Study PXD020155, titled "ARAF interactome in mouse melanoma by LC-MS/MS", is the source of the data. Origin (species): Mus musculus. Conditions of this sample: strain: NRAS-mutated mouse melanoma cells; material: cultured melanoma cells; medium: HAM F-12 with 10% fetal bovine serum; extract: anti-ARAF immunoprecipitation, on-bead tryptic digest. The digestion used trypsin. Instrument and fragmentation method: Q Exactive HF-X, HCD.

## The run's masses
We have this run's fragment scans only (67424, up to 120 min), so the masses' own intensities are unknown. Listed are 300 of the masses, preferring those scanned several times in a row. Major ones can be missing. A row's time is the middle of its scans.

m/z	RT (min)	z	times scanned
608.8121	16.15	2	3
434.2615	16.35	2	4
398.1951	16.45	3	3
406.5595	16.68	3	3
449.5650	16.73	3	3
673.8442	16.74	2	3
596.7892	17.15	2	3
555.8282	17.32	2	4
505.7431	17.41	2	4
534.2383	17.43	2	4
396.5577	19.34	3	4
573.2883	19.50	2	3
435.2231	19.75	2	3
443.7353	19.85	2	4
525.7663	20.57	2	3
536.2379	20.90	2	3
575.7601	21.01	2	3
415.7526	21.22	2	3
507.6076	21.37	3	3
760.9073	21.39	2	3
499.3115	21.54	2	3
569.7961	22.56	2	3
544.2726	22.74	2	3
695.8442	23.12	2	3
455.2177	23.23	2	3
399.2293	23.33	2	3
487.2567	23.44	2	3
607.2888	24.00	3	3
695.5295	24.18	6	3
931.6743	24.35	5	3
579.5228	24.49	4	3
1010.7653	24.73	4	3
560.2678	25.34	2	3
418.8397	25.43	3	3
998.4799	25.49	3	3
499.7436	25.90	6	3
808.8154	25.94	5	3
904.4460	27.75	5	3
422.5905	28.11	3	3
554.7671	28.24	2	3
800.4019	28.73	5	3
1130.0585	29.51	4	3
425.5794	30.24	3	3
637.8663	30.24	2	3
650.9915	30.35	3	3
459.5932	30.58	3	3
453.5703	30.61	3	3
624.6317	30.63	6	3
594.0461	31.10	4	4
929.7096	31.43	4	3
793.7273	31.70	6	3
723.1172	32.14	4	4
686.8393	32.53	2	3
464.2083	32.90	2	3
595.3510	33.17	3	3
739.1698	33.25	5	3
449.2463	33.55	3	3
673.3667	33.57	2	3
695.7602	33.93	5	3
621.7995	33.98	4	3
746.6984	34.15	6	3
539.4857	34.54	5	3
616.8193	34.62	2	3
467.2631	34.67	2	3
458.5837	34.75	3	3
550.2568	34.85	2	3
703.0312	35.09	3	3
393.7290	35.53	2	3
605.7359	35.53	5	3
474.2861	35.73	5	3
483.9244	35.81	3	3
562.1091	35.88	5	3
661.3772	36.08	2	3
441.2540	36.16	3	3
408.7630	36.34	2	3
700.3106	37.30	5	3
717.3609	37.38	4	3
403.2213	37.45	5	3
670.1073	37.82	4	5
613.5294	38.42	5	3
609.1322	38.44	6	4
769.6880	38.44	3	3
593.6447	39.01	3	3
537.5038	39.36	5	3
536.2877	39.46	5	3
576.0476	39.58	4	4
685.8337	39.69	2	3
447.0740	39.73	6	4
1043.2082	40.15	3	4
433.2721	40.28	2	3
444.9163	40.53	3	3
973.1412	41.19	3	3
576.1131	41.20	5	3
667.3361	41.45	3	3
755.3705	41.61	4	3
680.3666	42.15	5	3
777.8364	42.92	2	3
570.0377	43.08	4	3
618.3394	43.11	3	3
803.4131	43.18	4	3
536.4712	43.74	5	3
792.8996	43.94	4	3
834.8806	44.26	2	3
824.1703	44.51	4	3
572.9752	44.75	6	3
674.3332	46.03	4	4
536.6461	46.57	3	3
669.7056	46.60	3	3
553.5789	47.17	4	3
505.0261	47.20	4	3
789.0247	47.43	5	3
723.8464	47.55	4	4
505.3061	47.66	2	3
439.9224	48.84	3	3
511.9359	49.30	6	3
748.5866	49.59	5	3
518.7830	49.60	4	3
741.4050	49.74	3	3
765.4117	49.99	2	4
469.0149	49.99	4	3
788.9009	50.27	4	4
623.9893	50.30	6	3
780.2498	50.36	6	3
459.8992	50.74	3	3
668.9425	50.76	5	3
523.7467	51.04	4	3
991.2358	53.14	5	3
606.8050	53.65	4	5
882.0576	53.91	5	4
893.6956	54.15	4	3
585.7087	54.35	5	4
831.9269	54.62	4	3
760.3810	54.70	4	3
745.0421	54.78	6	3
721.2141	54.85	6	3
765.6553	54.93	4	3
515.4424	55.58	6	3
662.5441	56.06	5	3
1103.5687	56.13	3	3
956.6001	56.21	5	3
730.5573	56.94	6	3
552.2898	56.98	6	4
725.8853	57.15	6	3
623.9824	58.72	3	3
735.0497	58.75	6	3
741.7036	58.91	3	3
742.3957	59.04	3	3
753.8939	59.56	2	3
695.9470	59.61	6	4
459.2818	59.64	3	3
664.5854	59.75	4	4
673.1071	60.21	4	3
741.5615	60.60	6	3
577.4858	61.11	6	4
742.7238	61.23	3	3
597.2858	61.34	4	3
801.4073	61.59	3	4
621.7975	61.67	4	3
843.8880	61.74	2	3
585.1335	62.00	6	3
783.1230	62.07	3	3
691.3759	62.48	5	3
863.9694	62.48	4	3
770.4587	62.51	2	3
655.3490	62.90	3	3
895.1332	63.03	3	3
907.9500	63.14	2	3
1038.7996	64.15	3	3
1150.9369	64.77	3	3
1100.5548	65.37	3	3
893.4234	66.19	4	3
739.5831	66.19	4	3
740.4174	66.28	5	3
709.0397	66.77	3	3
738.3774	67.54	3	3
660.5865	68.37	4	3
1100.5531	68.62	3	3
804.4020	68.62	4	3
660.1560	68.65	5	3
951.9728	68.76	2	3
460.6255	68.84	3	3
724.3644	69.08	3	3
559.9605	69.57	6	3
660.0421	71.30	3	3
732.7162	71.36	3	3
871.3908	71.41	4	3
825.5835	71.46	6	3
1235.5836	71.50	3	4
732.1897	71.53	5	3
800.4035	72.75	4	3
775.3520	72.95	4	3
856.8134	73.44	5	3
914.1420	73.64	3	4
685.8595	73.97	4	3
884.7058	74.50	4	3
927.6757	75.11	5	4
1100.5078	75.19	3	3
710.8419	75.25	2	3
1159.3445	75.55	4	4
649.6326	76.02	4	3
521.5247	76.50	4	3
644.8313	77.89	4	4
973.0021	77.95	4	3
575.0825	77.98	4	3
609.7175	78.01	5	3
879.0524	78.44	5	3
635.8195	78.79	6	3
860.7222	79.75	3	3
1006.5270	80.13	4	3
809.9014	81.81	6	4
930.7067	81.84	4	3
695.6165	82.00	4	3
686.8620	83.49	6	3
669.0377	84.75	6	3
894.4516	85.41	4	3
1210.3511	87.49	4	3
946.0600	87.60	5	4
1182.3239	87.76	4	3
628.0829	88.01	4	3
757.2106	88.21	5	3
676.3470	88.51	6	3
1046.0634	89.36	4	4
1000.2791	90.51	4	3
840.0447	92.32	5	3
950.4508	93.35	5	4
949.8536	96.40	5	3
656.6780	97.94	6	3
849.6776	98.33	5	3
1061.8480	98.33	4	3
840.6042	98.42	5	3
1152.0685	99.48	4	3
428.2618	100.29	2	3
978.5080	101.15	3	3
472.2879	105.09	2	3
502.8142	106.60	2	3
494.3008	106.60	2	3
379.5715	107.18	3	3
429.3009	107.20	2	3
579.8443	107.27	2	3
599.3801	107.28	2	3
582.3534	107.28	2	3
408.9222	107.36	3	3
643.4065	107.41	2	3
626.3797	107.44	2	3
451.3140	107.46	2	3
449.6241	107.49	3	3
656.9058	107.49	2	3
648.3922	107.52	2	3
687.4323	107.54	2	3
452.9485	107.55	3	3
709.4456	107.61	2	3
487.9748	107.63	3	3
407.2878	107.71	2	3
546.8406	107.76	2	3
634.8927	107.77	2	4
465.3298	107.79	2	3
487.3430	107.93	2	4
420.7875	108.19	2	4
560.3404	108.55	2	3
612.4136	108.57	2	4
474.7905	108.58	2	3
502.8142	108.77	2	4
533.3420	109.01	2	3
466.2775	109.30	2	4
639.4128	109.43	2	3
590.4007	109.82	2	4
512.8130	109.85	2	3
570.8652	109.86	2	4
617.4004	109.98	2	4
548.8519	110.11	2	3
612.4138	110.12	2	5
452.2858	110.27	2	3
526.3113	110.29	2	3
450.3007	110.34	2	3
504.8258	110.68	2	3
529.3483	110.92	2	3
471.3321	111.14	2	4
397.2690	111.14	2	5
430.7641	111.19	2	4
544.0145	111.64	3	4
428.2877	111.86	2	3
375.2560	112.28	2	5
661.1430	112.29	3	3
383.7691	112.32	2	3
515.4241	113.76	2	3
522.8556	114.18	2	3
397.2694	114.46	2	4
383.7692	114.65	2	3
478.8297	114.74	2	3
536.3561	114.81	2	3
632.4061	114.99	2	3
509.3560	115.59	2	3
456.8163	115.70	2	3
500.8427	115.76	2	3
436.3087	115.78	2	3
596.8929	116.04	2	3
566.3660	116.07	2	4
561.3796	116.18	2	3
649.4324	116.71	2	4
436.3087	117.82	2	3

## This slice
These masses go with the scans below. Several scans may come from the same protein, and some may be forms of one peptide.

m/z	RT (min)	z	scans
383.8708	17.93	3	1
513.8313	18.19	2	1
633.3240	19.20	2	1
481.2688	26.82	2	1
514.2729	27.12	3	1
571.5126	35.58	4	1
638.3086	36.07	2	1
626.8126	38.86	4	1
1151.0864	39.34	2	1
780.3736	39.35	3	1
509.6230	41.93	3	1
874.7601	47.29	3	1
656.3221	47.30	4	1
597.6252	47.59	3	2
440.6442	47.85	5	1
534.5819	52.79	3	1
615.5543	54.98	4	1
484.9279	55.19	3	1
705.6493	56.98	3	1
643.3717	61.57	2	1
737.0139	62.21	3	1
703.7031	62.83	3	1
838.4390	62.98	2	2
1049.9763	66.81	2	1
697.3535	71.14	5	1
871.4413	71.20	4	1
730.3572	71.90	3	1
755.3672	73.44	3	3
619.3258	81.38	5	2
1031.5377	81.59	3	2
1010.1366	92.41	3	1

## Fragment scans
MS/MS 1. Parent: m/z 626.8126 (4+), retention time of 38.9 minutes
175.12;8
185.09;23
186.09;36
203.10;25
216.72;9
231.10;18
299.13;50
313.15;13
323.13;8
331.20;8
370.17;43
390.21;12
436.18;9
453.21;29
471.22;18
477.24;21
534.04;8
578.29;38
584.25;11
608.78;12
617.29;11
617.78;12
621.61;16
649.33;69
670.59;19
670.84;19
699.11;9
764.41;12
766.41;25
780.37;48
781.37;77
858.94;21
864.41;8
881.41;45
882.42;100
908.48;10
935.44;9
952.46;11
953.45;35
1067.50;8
Top candidate: TESNQEVANPEHYIKHPLQNR
P(correct): 90%
Alternatives: none in contention
Fragment assignments: [(175.12, "y1"), (203.10, "a2"), (231.10, "b2"), (764.41, "y6"), (766.41, "y12^2"), (858.94, "y14^2"), (908.48, "y15^2")]

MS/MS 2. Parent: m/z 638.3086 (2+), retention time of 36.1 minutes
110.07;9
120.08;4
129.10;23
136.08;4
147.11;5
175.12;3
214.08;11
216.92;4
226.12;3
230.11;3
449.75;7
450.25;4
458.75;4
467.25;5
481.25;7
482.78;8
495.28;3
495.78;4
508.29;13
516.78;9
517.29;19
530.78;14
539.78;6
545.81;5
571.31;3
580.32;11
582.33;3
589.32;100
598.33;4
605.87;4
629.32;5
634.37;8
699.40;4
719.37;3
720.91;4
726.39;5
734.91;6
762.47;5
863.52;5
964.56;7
Top candidate: SGS[+79.9663]TTKNRFVV
P(correct): 98%
Alternatives: none in contention
Fragment assignments: [(120.08, "imm(F)"), (214.08, "b3-H3PO4"), (481.25, "b9-H3PO4^2"), (482.78, "y8^2"), (517.29, "y9-H3PO4^2"), (530.78, "b10-H3PO4^2"), (545.81, "y10-H3PO4^2"), (589.32, "precursor-H3PO4^2"), (634.37, "y5"), (762.47, "y6"), (964.56, "y8")]

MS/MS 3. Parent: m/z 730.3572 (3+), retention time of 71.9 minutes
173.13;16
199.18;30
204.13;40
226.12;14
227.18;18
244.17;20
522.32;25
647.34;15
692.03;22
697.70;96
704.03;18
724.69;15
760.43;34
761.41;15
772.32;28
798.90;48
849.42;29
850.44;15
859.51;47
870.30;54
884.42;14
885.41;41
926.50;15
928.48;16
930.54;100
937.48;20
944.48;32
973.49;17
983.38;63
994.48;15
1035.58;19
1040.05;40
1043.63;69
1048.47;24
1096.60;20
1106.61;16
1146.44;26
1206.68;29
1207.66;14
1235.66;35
Top candidate: RTSS[+79.9663]EDNLYLAVLRASEGK
P(correct): 40%
Alternatives: RTS[+79.9663]SEDNLYLAVLRASEGK, probability 35%; RT[+79.9663]SSEDNLYLAVLRASEGK, probability 15%
Too few site-determining ions to place the modification firmly.
Fragment assignments (first sequence): [(204.13, "y2"), (522.32, "y10^2"), (647.34, "y6"), (697.70, "precursor-H3PO4^3"), (724.69, "precursor-NH3^3"), (760.43, "y7"), (772.32, "b7-H3PO4"), (859.51, "y8"), (870.30, "b7"), (885.41, "b8-H3PO4"), (930.54, "y9"), (944.48, "b17-H3PO4^2"), (983.38, "b8"), (1043.63, "y10"), (1048.47, "b9-H3PO4"), (1146.44, "b9"), (1206.68, "y11")]

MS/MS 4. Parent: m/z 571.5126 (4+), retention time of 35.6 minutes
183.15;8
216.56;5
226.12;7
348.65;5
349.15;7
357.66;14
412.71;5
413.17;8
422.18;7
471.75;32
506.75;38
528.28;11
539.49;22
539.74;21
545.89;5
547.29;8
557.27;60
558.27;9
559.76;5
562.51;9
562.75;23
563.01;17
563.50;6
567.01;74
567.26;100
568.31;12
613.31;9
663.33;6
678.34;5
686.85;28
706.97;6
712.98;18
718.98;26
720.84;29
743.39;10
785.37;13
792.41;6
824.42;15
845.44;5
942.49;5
Top candidate: unassigned

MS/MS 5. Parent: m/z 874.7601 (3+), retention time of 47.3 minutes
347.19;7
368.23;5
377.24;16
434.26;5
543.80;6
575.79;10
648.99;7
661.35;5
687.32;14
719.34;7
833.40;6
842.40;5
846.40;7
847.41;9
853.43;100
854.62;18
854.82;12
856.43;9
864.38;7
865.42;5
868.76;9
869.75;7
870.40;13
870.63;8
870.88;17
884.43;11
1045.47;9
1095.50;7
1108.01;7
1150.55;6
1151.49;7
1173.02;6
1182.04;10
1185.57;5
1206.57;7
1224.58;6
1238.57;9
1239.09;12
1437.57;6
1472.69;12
Top candidate: LQRELEDATETADAM[+15.9949]NREVSSLK
P(correct): 90%
Alternatives: none in contention
Fragment assignments: [(434.26, "y4"), (575.79, "y10^2"), (719.34, "y13^2"), (868.76, "precursor-H2O^3"), (884.43, "b7"), (1045.47, "b18^2"), (1173.02, "b21-H2O^2"), (1182.04, "b21^2"), (1185.57, "b10"), (1238.57, "b22^2"), (1472.69, "b13")]

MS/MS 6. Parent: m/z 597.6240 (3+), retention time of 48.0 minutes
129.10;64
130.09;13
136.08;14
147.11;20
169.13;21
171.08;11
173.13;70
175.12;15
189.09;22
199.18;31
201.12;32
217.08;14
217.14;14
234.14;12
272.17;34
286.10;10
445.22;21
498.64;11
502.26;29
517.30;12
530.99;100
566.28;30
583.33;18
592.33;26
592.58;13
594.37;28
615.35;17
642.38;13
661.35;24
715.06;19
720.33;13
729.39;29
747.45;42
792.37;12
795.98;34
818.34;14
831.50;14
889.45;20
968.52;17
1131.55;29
Top candidate: SETQKEDPFNLTEPR
P(correct): 99%
Alternatives: none in contention
Fragment assignments: [(175.12, "y1"), (189.09, "a2"), (217.08, "b2"), (272.17, "y2"), (502.26, "y4"), (615.35, "y5"), (729.39, "y6")]

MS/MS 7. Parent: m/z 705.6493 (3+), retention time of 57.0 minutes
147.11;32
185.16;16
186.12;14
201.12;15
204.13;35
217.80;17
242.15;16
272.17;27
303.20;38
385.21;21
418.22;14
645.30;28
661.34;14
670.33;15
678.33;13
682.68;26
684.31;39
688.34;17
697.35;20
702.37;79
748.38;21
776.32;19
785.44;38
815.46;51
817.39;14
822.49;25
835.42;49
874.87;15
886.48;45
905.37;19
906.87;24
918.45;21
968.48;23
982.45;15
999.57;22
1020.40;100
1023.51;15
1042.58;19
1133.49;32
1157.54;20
Top candidate: [-17.0265]-QFRTEMEDLM[+15.9949]SSKDDVGK
P(correct): 99%
Alternatives: none in contention
Fragment assignments: [(147.11, "y1"), (186.12, "y2-H2O"), (204.13, "y2"), (303.20, "y3"), (645.30, "b5"), (661.34, "y6"), (684.31, "precursor-CH4SO^3"), (748.38, "y7"), (776.32, "b6"), (835.42, "y8"), (905.37, "b7"), (906.87, "b15^2"), (918.45, "y9-CH4SO"), (982.45, "y9"), (1020.40, "b8"), (1133.49, "b9")]

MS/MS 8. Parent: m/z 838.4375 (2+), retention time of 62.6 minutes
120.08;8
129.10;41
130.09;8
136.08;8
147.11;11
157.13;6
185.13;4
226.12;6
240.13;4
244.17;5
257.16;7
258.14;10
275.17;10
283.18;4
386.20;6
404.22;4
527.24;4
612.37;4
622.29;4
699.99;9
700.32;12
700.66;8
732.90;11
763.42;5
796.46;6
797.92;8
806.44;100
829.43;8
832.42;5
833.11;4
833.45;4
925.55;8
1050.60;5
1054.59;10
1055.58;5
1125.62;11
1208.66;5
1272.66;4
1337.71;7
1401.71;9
Top candidate: ALSLARALEEAM[+15.9949]EQK
P(correct): 99%
Alternatives: none in contention
Fragment assignments: [(129.10, "y1-H2O"), (130.09, "y1-NH3"), (147.11, "y1"), (157.13, "a2"), (185.13, "b2"), (244.17, "a3"), (257.16, "y2-H2O"), (258.14, "y2-NH3"), (275.17, "y2"), (386.20, "y3-H2O"), (404.22, "y3"), (612.37, "b6"), (622.29, "y5"), (806.44, "precursor-CH4SO^2"), (829.43, "precursor-H2O^2"), (925.55, "b9"), (1054.59, "b10"), (1125.62, "b11"), (1208.66, "b12-CH4SO"), (1272.66, "b12"), (1337.71, "b13-CH4SO"), (1401.71, "b13")]

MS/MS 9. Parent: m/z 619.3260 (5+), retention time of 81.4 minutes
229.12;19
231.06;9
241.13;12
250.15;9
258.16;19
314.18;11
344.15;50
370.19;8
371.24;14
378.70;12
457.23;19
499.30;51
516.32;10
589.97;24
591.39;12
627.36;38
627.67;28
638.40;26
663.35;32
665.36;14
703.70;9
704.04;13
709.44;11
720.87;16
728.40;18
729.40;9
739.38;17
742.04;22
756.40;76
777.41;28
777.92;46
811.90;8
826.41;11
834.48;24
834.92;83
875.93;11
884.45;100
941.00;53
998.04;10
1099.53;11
Top candidate: TRLQQELDDLLVDLDHQRQSVSNLEK
P(correct): 99%
Alternatives: none in contention
Fragment assignments: [(229.12, "internal LD"), (231.06, "internal DD"), (241.13, "b2-NH3"), (250.15, "b4^2"), (258.16, "b2"), (314.18, "b5^2"), (344.15, "internal LDD"), (370.19, "b6-NH3^2"), (371.24, "b3"), (378.70, "b6^2"), (457.23, "internal LDDL"), (499.30, "b4"), (589.97, "y15^3"), (627.36, "b5"), (627.67, "y16^3"), (663.35, "b11^2"), (665.36, "y17^3"), (703.70, "y18^3"), (720.87, "y12^2"), (728.40, "a6"), (739.38, "b6-NH3"), (742.04, "y19^3"), (756.40, "b6"), (777.41, "y13^2"), (826.41, "y14-NH3^2"), (834.92, "y14^2"), (875.93, "b15-NH3^2"), (884.45, "b15^2"), (941.00, "y16^2"), (1099.53, "b9")]

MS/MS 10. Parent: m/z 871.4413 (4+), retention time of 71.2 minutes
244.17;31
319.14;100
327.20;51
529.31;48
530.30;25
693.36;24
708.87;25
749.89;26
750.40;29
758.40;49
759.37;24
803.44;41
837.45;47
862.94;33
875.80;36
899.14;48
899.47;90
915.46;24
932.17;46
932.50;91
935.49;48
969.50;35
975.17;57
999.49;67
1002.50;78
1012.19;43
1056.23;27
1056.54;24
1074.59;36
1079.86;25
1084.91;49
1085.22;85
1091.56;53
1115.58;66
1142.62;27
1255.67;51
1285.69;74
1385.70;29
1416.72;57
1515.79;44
Top candidate: TESNQEVANPEHYIKHPLQNRWALWFFK
P(correct): 90%
Alternatives: none in contention
Fragment assignments: [(803.44, "y12^2"), (837.45, "y19^3"), (899.14, "y21^3"), (899.47, "y21^3+i"), (932.17, "y22^3"), (932.50, "y22^3+i"), (975.17, "y23^3"), (1142.62, "y17^2"), (1255.67, "y19^2")]

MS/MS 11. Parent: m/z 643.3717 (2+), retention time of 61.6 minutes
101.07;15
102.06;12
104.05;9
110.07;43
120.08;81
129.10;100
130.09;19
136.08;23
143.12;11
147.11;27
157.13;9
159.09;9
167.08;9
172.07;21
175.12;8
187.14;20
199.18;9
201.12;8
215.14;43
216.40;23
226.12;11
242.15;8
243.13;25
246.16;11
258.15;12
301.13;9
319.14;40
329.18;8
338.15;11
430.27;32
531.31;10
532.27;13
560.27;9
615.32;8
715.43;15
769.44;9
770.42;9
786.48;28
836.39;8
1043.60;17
Top candidate: LESGLAALTPSVK
P(correct): 99%
Alternatives: none in contention
Fragment assignments: [(102.06, "imm(E)"), (129.10, "y1-H2O"), (130.09, "y1-NH3"), (147.11, "y1"), (215.14, "a2"), (242.15, "internal GLA"), (243.13, "b2"), (258.15, "internal SGL"), (329.18, "internal SGLA"), (430.27, "y4"), (531.31, "y5"), (715.43, "y7"), (769.44, "y8-NH3"), (786.48, "y8"), (1043.60, "y11")]

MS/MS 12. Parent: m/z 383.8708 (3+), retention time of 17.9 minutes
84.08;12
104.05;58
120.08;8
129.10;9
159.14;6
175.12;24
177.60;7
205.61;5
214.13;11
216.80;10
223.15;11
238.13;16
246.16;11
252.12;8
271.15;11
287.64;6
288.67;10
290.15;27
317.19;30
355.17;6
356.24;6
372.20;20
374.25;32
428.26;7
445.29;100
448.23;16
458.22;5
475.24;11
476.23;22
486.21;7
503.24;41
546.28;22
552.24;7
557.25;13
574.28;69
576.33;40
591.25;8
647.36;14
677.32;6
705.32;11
Top candidate: QRSMAMAARK
P(correct): 99%
Alternatives: none in contention
Fragment assignments: [(84.08, "imm(K-NH3)"), (104.05, "imm(M)"), (129.10, "y1-H2O"), (177.60, "b3-H2O^2"), (223.15, "y4^2"), (252.12, "b4^2"), (287.64, "b5^2"), (288.67, "y5^2"), (355.17, "b3-NH3"), (356.24, "y3-H2O"), (372.20, "b3"), (374.25, "y3"), (428.26, "y4-NH3"), (445.29, "y4"), (475.24, "a4"), (486.21, "b4-NH3"), (503.24, "b4"), (546.28, "a5"), (557.25, "b5-NH3"), (574.28, "b5"), (576.33, "y5"), (647.36, "y6"), (677.32, "a6"), (705.32, "b6")]

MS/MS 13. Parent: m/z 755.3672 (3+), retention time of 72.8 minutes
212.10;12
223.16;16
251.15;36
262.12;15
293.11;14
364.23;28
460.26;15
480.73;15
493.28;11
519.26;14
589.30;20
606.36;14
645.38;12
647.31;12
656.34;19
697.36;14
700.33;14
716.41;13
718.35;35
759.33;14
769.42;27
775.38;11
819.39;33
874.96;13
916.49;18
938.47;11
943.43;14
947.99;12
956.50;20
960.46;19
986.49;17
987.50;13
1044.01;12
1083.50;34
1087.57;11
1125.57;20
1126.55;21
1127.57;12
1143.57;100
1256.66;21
Top candidate: SMEAEM[+15.9949]IQLQEELAAAERAK
P(correct): 45%
Alternatives: SM[+15.9949]EAEMIQLQEELAAAERAK, probability 10%; other, probability 45%
Too few site-determining ions to place the modification firmly.
Fragment assignments (first sequence): [(645.38, "y6"), (656.34, "y12-NH3^2"), (716.41, "y7"), (1087.57, "y10")]

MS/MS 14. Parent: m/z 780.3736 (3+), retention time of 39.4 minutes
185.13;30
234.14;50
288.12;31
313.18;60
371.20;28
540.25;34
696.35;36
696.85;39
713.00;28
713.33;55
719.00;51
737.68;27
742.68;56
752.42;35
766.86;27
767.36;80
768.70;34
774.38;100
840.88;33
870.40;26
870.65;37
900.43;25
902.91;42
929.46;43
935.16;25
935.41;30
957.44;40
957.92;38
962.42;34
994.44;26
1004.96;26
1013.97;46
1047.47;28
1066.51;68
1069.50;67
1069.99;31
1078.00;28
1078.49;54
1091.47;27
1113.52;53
Top candidate: IAQLEEQLDNETKERQAASK + a calcium ion in place of two protons (+37.947 Da) (site open)
P(correct): 40%
Alternatives: other, probability 60%
Fragment assignments: [(185.13, "b2"), (234.14, "y2"), (313.18, "b3"), (719.00, "y18^3"), (742.68, "y19^3"), (774.38, "precursor-H2O^3"), (957.44, "y16^2"), (1004.96, "y17-H2O^2"), (1013.97, "y17^2"), (1069.50, "y18-NH3^2"), (1078.00, "y18^2"), (1078.49, "y18^2+i"), (1113.52, "y19^2")]

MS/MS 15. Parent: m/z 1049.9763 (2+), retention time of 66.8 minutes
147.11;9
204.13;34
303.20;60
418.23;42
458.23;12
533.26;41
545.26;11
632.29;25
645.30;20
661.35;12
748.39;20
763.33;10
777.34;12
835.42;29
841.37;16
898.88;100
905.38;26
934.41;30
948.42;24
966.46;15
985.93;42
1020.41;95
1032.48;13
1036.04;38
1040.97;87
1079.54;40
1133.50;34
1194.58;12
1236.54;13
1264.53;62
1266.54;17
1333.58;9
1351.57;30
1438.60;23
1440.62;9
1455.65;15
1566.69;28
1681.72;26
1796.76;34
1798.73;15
Against scan 7, the neutral mass is about 15.99 Da lighter. Recurring here: that scan's b8, b9, y1, y2, y3, y6, y7 and y8. Shifted by that mass, divided by the ion's charge: that scan's b15^2 to 898.88, y9 to 966.46.
Top candidate: [-17.0265]-QFRTEMEDLMSSKDDVGK
P(correct): 99%
Alternatives: none in contention
Fragment assignments: [(147.11, "y1"), (204.13, "y2"), (303.20, "y3"), (418.23, "y4"), (458.23, "internal KDDV"), (533.26, "y5"), (645.30, "b5"), (661.35, "y6"), (748.39, "y7"), (835.42, "y8"), (841.37, "b14^2"), (898.88, "b15^2"), (905.38, "b7"), (948.42, "b16^2"), (966.46, "y9"), (1020.41, "b8"), (1040.97, "precursor-H2O^2"), (1079.54, "y10"), (1133.50, "b9"), (1194.58, "y11"), (1236.54, "a10"), (1264.53, "b10"), (1351.57, "b11"), (1438.60, "b12"), (1566.69, "b13"), (1681.72, "b14"), (1796.76, "b15")]

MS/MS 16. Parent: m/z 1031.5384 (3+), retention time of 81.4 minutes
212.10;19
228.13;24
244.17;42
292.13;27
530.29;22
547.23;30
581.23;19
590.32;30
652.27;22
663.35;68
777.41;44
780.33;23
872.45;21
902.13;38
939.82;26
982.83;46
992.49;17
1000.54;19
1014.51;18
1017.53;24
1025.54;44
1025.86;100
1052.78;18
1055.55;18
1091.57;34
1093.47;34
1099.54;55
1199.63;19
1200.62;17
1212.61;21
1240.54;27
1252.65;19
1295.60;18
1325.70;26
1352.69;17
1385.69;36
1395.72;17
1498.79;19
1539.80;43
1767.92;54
The same neutral mass as scan 9, in a different charge state and at about the same time. Shared peaks include that scan's b9, b11^2 and y13^2.
Top candidate: TRLQQELDDLLVDLDHQRQSVSNLEK
P(correct): 90%
Alternatives: none in contention
Fragment assignments: [(228.13, "internal NL"), (590.32, "y5"), (663.35, "b11^2"), (777.41, "y13^2"), (1025.54, "precursor-H2O^3"), (1025.86, "precursor-NH3^3"), (1099.54, "b9"), (1212.61, "b10"), (1325.70, "b11"), (1352.69, "b23^2"), (1539.80, "b13"), (1767.92, "b15")]

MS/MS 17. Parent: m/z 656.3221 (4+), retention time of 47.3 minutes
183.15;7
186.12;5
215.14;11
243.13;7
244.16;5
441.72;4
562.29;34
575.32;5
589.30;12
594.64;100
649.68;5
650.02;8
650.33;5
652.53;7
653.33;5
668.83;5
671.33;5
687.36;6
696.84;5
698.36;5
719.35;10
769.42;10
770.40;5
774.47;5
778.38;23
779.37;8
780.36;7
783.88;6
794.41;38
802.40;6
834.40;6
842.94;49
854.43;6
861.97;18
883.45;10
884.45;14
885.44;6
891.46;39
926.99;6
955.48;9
Top candidate: LQRELEDATETADAM[+15.9949]NREVSSLK
P(correct): 90%
Alternatives: none in contention
Fragment assignments: [(668.83, "y12^2"), (687.36, "y13-CH4SO^2"), (719.35, "y13^2"), (769.42, "b6"), (783.88, "y14^2"), (802.40, "y15-CH4SO^2"), (834.40, "y15^2"), (884.45, "b7"), (955.48, "b8")]

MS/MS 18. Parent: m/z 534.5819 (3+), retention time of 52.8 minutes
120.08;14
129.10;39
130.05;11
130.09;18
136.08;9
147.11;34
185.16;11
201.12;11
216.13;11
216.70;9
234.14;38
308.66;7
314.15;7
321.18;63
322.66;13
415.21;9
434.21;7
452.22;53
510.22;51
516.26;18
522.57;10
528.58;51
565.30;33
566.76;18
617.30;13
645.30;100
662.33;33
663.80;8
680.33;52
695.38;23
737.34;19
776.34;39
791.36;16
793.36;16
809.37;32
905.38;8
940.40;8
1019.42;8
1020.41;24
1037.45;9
Top candidate: QFRTEMEDLMSSK
P(correct): 99%
Alternatives: none in contention
Fragment assignments: [(120.08, "imm(F)"), (129.10, "y1-H2O"), (130.09, "y1-NH3"), (147.11, "y1"), (216.13, "y2-H2O"), (234.14, "y2"), (321.18, "y3"), (322.66, "b5-H2O^2"), (415.21, "b3-NH3"), (434.21, "y4-H2O"), (452.22, "y4"), (510.22, "b8-H2O^2"), (516.26, "b4-NH3"), (528.58, "precursor-H2O^3"), (565.30, "y5"), (566.76, "b9-H2O^2"), (645.30, "b5-NH3"), (662.33, "b5"), (663.80, "y11^2"), (680.33, "y6"), (737.34, "y12^2"), (776.34, "b6-NH3"), (791.36, "y7-H2O"), (793.36, "b6"), (809.37, "y7"), (905.38, "b7-NH3"), (1019.42, "b8-H2O"), (1020.41, "b8-NH3")]

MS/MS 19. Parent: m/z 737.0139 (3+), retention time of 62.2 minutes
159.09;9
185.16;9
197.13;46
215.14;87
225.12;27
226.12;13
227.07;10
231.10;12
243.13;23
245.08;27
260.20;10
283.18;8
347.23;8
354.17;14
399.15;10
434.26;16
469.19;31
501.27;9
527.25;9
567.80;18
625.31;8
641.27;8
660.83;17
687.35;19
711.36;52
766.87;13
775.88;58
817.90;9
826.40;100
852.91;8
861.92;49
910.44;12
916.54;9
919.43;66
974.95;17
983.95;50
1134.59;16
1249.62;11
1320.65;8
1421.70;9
Top candidate: ELEDATETADAMNREVSSLK
P(correct): 99%
Alternatives: none in contention
Fragment assignments: [(215.14, "a2"), (225.12, "b2-H2O"), (227.07, "internal ED-H2O"), (231.10, "internal TE"), (243.13, "b2"), (245.08, "internal ED"), (260.20, "y2"), (347.23, "y3"), (354.17, "b3-H2O"), (434.26, "y4"), (469.19, "b4-H2O"), (567.80, "y10^2"), (625.31, "y11^2"), (641.27, "b6-H2O"), (660.83, "y12^2"), (711.36, "y13^2"), (766.87, "y14-H2O^2"), (775.88, "y14^2"), (826.40, "y15^2"), (852.91, "y16-H2O^2"), (861.92, "y16^2"), (919.43, "y17^2"), (974.95, "y18-H2O^2"), (983.95, "y18^2"), (1134.59, "y10"), (1249.62, "y11"), (1320.65, "y12"), (1421.70, "y13")]

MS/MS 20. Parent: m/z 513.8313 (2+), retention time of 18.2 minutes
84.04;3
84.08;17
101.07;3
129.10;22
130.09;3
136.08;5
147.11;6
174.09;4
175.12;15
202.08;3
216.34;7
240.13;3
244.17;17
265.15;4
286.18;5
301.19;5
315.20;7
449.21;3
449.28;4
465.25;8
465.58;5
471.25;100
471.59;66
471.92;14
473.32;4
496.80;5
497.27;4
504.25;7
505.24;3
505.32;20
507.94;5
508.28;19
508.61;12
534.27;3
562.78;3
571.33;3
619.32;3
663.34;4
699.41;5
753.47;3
Top candidate: KQLVRQVR
P(correct): 90%
Alternatives: none in contention
Fragment assignments: [(84.04, "imm(Q-NH3)"), (84.08, "imm(K-NH3)"), (101.07, "imm(Q)"), (175.12, "y1"), (240.13, "b2-NH3"), (505.32, "precursor-NH3^2"), (753.47, "b6")]

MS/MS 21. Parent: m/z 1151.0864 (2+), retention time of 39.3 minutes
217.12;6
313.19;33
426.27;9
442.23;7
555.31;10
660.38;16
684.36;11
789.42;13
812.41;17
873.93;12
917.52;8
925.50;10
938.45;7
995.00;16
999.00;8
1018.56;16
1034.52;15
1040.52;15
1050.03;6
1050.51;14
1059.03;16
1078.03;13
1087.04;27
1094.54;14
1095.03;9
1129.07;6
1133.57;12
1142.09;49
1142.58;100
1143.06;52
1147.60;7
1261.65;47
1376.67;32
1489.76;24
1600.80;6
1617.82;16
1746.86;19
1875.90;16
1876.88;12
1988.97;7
Top candidate: IAQLEEQLDNETKERQAASK
P(correct): 99%
Alternatives: none in contention
Fragment assignments: [(313.19, "b3"), (426.27, "b4"), (442.23, "internal AQLE"), (555.31, "b5"), (660.38, "y6"), (684.36, "b6"), (789.42, "y7"), (812.41, "b7"), (873.93, "y15^2"), (917.52, "y8"), (925.50, "b8"), (938.45, "y16^2"), (995.00, "y17^2"), (999.00, "b17^2"), (1018.56, "y9"), (1034.52, "b18^2"), (1040.52, "b9"), (1050.03, "y18-H2O^2"), (1050.51, "y18-NH3^2"), (1059.03, "y18^2"), (1078.03, "b19^2"), (1094.54, "y19^2"), (1142.09, "precursor-H2O^2"), (1142.58, "precursor-NH3^2"), (1147.60, "y10"), (1261.65, "y11"), (1376.67, "y12"), (1489.76, "y13"), (1600.80, "y14-NH3"), (1617.82, "y14"), (1746.86, "y15"), (1875.90, "y16"), (1988.97, "y17")]

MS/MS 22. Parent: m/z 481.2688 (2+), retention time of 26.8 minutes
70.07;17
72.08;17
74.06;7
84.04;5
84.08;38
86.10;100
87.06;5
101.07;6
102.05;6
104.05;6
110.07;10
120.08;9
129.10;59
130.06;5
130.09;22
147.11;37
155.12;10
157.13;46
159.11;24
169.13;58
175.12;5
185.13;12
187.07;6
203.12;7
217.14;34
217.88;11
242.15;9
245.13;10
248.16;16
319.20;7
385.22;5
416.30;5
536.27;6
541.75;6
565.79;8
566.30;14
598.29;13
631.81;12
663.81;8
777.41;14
Top candidate: AIGALSSSQK
P(correct): 90%
Alternatives: none in contention
Fragment assignments: [(84.04, "imm(Q-NH3)"), (84.08, "imm(K-NH3)"), (86.10, "imm(L/I)"), (101.07, "imm(Q)"), (129.10, "y1-H2O"), (130.09, "y1-NH3"), (147.11, "y1"), (157.13, "a2"), (185.13, "b2"), (242.15, "b3"), (536.27, "y5"), (777.41, "y8")]

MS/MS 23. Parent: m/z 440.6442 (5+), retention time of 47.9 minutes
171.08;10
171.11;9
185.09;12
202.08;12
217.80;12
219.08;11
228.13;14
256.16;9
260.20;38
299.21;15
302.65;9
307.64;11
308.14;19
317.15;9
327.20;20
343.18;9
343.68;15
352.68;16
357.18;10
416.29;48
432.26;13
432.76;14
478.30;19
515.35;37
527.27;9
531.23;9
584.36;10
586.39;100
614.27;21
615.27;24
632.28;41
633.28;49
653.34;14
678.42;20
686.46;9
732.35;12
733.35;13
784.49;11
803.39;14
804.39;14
Top candidate: none found

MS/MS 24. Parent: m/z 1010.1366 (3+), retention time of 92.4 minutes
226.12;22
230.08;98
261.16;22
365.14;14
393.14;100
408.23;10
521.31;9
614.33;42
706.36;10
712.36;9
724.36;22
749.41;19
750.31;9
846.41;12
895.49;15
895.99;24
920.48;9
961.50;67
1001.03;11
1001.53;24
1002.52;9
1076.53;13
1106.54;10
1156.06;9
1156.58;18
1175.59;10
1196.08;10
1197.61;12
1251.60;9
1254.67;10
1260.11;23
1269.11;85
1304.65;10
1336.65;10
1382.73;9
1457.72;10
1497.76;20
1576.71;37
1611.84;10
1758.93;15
Top candidate: no confident match

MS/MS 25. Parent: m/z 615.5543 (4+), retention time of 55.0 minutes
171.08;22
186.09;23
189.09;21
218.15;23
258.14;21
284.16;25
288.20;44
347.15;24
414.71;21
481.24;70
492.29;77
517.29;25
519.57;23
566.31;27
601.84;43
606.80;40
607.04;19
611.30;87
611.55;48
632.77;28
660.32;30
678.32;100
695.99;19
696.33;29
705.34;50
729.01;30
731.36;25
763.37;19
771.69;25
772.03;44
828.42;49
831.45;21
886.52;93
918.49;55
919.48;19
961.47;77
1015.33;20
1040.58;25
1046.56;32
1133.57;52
Top candidate: unidentified

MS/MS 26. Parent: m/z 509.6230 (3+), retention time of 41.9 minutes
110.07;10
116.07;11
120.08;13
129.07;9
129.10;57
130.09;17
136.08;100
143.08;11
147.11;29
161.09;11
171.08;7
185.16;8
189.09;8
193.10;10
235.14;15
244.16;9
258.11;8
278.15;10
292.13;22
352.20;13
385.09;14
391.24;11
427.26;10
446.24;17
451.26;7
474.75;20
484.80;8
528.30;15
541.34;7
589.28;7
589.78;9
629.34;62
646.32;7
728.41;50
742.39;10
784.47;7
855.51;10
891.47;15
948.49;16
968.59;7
Top candidate: STEQILATLKGHTK
P(correct): 90%
Alternatives: none in contention
Fragment assignments: [(110.07, "imm(H)"), (116.07, "y2-NH3^2"), (129.10, "y1-H2O"), (130.09, "y1-NH3"), (147.11, "y1"), (161.09, "a2"), (171.08, "b2-H2O"), (189.09, "b2"), (484.80, "y9^2"), (541.34, "y10^2"), (784.47, "y7"), (855.51, "y8"), (968.59, "y9")]

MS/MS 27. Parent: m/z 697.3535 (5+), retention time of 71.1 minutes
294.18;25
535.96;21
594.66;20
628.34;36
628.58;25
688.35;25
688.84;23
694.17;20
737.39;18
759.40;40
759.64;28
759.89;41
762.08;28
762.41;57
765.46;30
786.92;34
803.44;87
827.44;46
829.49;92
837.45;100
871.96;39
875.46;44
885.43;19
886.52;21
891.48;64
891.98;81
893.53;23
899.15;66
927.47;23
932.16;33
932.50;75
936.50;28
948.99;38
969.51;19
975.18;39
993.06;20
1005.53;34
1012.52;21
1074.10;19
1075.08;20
Same neutral mass as scan 10, at another charge and at about the same time. The peaks in common include scan 10's y12^2, y19^3, y21^3, y22^3 and y23^3.
Top candidate: TESNQEVANPEHYIKHPLQNRWALWFFK
P(correct): 90%
Alternatives: none in contention
Fragment assignments: [(294.18, "y2"), (535.96, "y12^3"), (762.08, "y17^3"), (762.41, "y17^3+i"), (803.44, "y12^2"), (837.45, "y19^3"), (871.96, "y13^2"), (875.46, "y20^3"), (899.15, "y21^3"), (932.16, "y22^3"), (932.50, "y22^3+i"), (975.18, "y23^3"), (1074.10, "y16^2")]

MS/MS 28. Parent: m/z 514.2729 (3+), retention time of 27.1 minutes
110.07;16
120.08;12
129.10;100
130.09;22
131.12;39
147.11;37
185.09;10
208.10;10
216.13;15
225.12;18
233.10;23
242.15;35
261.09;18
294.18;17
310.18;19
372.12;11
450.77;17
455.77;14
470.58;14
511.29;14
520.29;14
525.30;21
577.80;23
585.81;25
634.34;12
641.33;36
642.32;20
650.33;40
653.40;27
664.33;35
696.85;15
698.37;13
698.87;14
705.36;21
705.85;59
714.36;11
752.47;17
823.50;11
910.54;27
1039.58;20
Top candidate: LQEMESAVKSKYK
P(correct): 99%
Alternatives: none in contention
Fragment assignments: [(129.10, "y1-H2O"), (130.09, "y1-NH3"), (147.11, "y1"), (216.13, "internal KS"), (225.12, "b2-NH3"), (233.10, "internal EM-CO"), (242.15, "b2"), (261.09, "internal EM"), (310.18, "y2"), (455.77, "y8^2"), (511.29, "y9-H2O^2"), (520.29, "y9^2"), (525.30, "y4"), (585.81, "y10^2"), (641.33, "y11-H2O^2"), (650.33, "y11^2"), (653.40, "y5"), (705.36, "y12-H2O^2"), (705.85, "y12-NH3^2"), (714.36, "y12^2"), (752.47, "y6"), (823.50, "y7"), (910.54, "y8"), (1039.58, "y9")]

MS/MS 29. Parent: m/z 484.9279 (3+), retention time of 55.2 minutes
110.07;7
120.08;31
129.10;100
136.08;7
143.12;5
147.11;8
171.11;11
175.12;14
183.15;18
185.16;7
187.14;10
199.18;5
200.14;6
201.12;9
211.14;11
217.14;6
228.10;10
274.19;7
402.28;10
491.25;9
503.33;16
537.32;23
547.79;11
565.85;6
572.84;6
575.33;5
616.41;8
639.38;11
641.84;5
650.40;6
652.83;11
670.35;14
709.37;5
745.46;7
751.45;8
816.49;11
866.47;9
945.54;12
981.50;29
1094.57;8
Top candidate: IGSTIDDTISKFR
P(correct): 99%
Alternatives: none in contention
Fragment assignments: [(120.08, "imm(F)"), (143.12, "a2"), (171.11, "b2"), (175.12, "y1"), (491.25, "y8^2"), (537.32, "y4"), (547.79, "y9^2"), (641.84, "y11^2"), (650.40, "y5"), (670.35, "y12^2"), (751.45, "y6"), (866.47, "y7"), (981.50, "y8")]

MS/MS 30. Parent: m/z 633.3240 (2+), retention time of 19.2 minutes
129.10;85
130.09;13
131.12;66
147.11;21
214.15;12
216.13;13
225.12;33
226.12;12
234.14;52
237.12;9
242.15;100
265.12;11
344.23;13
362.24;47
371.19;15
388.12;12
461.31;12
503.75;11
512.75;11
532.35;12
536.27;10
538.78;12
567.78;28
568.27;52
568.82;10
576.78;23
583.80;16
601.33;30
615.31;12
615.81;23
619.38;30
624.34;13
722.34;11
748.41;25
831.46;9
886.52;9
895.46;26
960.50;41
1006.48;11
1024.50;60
Compared with scan 28, this peptide measures about 275.16 Da lighter. The peaks in common include scan 28's b2 and y1. Moved by the same mass, divided by the ion's charge: that scan's y11^2 to 512.75 (y9^2 here), y12^2 to 576.78 (y10^2 here).
Top candidate: LQEM[+15.9949]ESAVKSK
P(correct): 99%
Alternatives: none in contention
Fragment assignments: [(129.10, "y1-H2O"), (130.09, "y1-NH3"), (147.11, "y1"), (214.15, "a2"), (216.13, "y2-H2O"), (225.12, "b2-NH3"), (234.14, "y2"), (242.15, "b2"), (344.23, "y3-H2O"), (362.24, "y3"), (371.19, "b3"), (461.31, "y4"), (503.75, "y9-H2O^2"), (512.75, "y9^2"), (532.35, "y5"), (567.78, "y10-H2O^2"), (568.27, "y10-NH3^2"), (576.78, "y10^2"), (601.33, "precursor-CH4SO^2"), (619.38, "y6"), (748.41, "y7"), (831.46, "y8-CH4SO"), (895.46, "y8"), (960.50, "y9-CH4SO"), (1006.48, "y9-H2O"), (1024.50, "y9")]

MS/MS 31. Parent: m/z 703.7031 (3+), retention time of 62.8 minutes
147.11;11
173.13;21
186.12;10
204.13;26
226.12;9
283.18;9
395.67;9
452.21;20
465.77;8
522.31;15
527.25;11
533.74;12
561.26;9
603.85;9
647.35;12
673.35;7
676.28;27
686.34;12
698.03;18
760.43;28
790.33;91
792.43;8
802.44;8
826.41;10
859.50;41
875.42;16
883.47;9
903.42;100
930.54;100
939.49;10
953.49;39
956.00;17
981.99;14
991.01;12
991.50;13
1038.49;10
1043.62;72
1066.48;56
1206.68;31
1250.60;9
Top candidate: RTSSEDNLYLAVLRASEGK
P(correct): 99%
Alternatives: none in contention
Fragment assignments: [(147.11, "y1"), (186.12, "y2-H2O"), (204.13, "y2"), (395.67, "b7^2"), (452.21, "b8^2"), (465.77, "y9^2"), (522.31, "y10^2"), (533.74, "b9^2"), (561.26, "b5"), (603.85, "y11^2"), (647.35, "y6"), (698.03, "precursor-NH3^3"), (760.43, "y7"), (790.33, "b7"), (859.50, "y8"), (875.42, "a8"), (903.42, "b8"), (930.54, "y9"), (953.49, "b17^2"), (981.99, "b18^2"), (1038.49, "a9"), (1043.62, "y10"), (1066.48, "b9"), (1206.68, "y11"), (1250.60, "b11")]

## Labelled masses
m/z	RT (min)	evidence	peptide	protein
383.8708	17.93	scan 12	QRSMAMAARK	Myh9
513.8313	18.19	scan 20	KQLVRQVR	Myh9
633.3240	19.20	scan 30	LQEM[+15.9949]ESAVKSK	Myh9
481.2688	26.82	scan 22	AIGALSSSQK	Luzp1
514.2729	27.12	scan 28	LQEMESAVKSKYK	Myh9
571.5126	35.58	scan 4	unknown	-
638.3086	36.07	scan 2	SGS[+79.9663]TTKNRFVV	Eif4e
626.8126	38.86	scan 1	TESNQEVANPEHYIKHPLQNR	Eif4e
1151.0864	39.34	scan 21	IAQLEEQLDNETKERQAASK	Myh9
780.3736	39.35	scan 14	IAQLEEQLDNETKERQAASK and a calcium ion in place of two protons (+37.947 Da), position not fixed by the fragments (only a guess)	Myh9, if the peptide is right
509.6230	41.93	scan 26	STEQILATLKGHTK	Prpf19
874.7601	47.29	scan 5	LQRELEDATETADAM[+15.9949]NREVSSLK	Myh9
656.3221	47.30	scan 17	LQRELEDATETADAM[+15.9949]NREVSSLK	Myh9
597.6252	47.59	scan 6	SETQKEDPFNLTEPR	Znf281
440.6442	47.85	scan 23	unknown	-
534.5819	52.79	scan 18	QFRTEMEDLMSSK	Myh9
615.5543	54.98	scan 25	unknown	-
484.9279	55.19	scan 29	IGSTIDDTISKFR	Clint1
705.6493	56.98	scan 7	[-17.0265]-QFRTEMEDLM[+15.9949]SSKDDVGK	Myh9
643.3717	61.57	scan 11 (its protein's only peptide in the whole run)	LESGLAALTPSVK	Arhgef40 (rests on one peptide)
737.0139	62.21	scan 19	ELEDATETADAMNREVSSLK	Myh9
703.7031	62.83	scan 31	RTSSEDNLYLAVLRASEGK	Plec
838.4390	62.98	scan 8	ALSLARALEEAM[+15.9949]EQK	Myh9
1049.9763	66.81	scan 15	[-17.0265]-QFRTEMEDLMSSKDDVGK	Myh9
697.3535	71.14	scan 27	TESNQEVANPEHYIKHPLQNRWALWFFK	Eif4e
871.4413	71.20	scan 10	TESNQEVANPEHYIKHPLQNRWALWFFK	Eif4e
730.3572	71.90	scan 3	RTSS[+79.9663]EDNLYLAVLRASEGK (site uncertain)	Plec
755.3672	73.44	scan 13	SMEAEM[+15.9949]IQLQEELAAAERAK (only a guess)	Myh9, if the peptide is right
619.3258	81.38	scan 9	TRLQQELDDLLVDLDHQRQSVSNLEK	Myh9
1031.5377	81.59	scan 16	TRLQQELDDLLVDLDHQRQSVSNLEK	Myh9
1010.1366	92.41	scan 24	unknown	-

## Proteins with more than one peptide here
- Scans 1, 2, 10 and 27: 3 peptides of Eukaryotic translation initiation factor 4E (Eif4e, P63073). These scans cover residues 22-49 and 207-217 of its 217 residues.
- Scans 5, 7, 8, 9, 12, 15, 16, 17, 18, 19, 20, 21, 28 and 30: 11 peptides of Myosin-9 (Myh9, Q8VDD5). These scans cover residues 1416-1441, 1478-1492, 1501-1518, 1585-1592, 1604-1613, 1794-1806, 1816-1835 and 1896-1918 of its 1960 residues. Scans 13 and 14 may belong here too.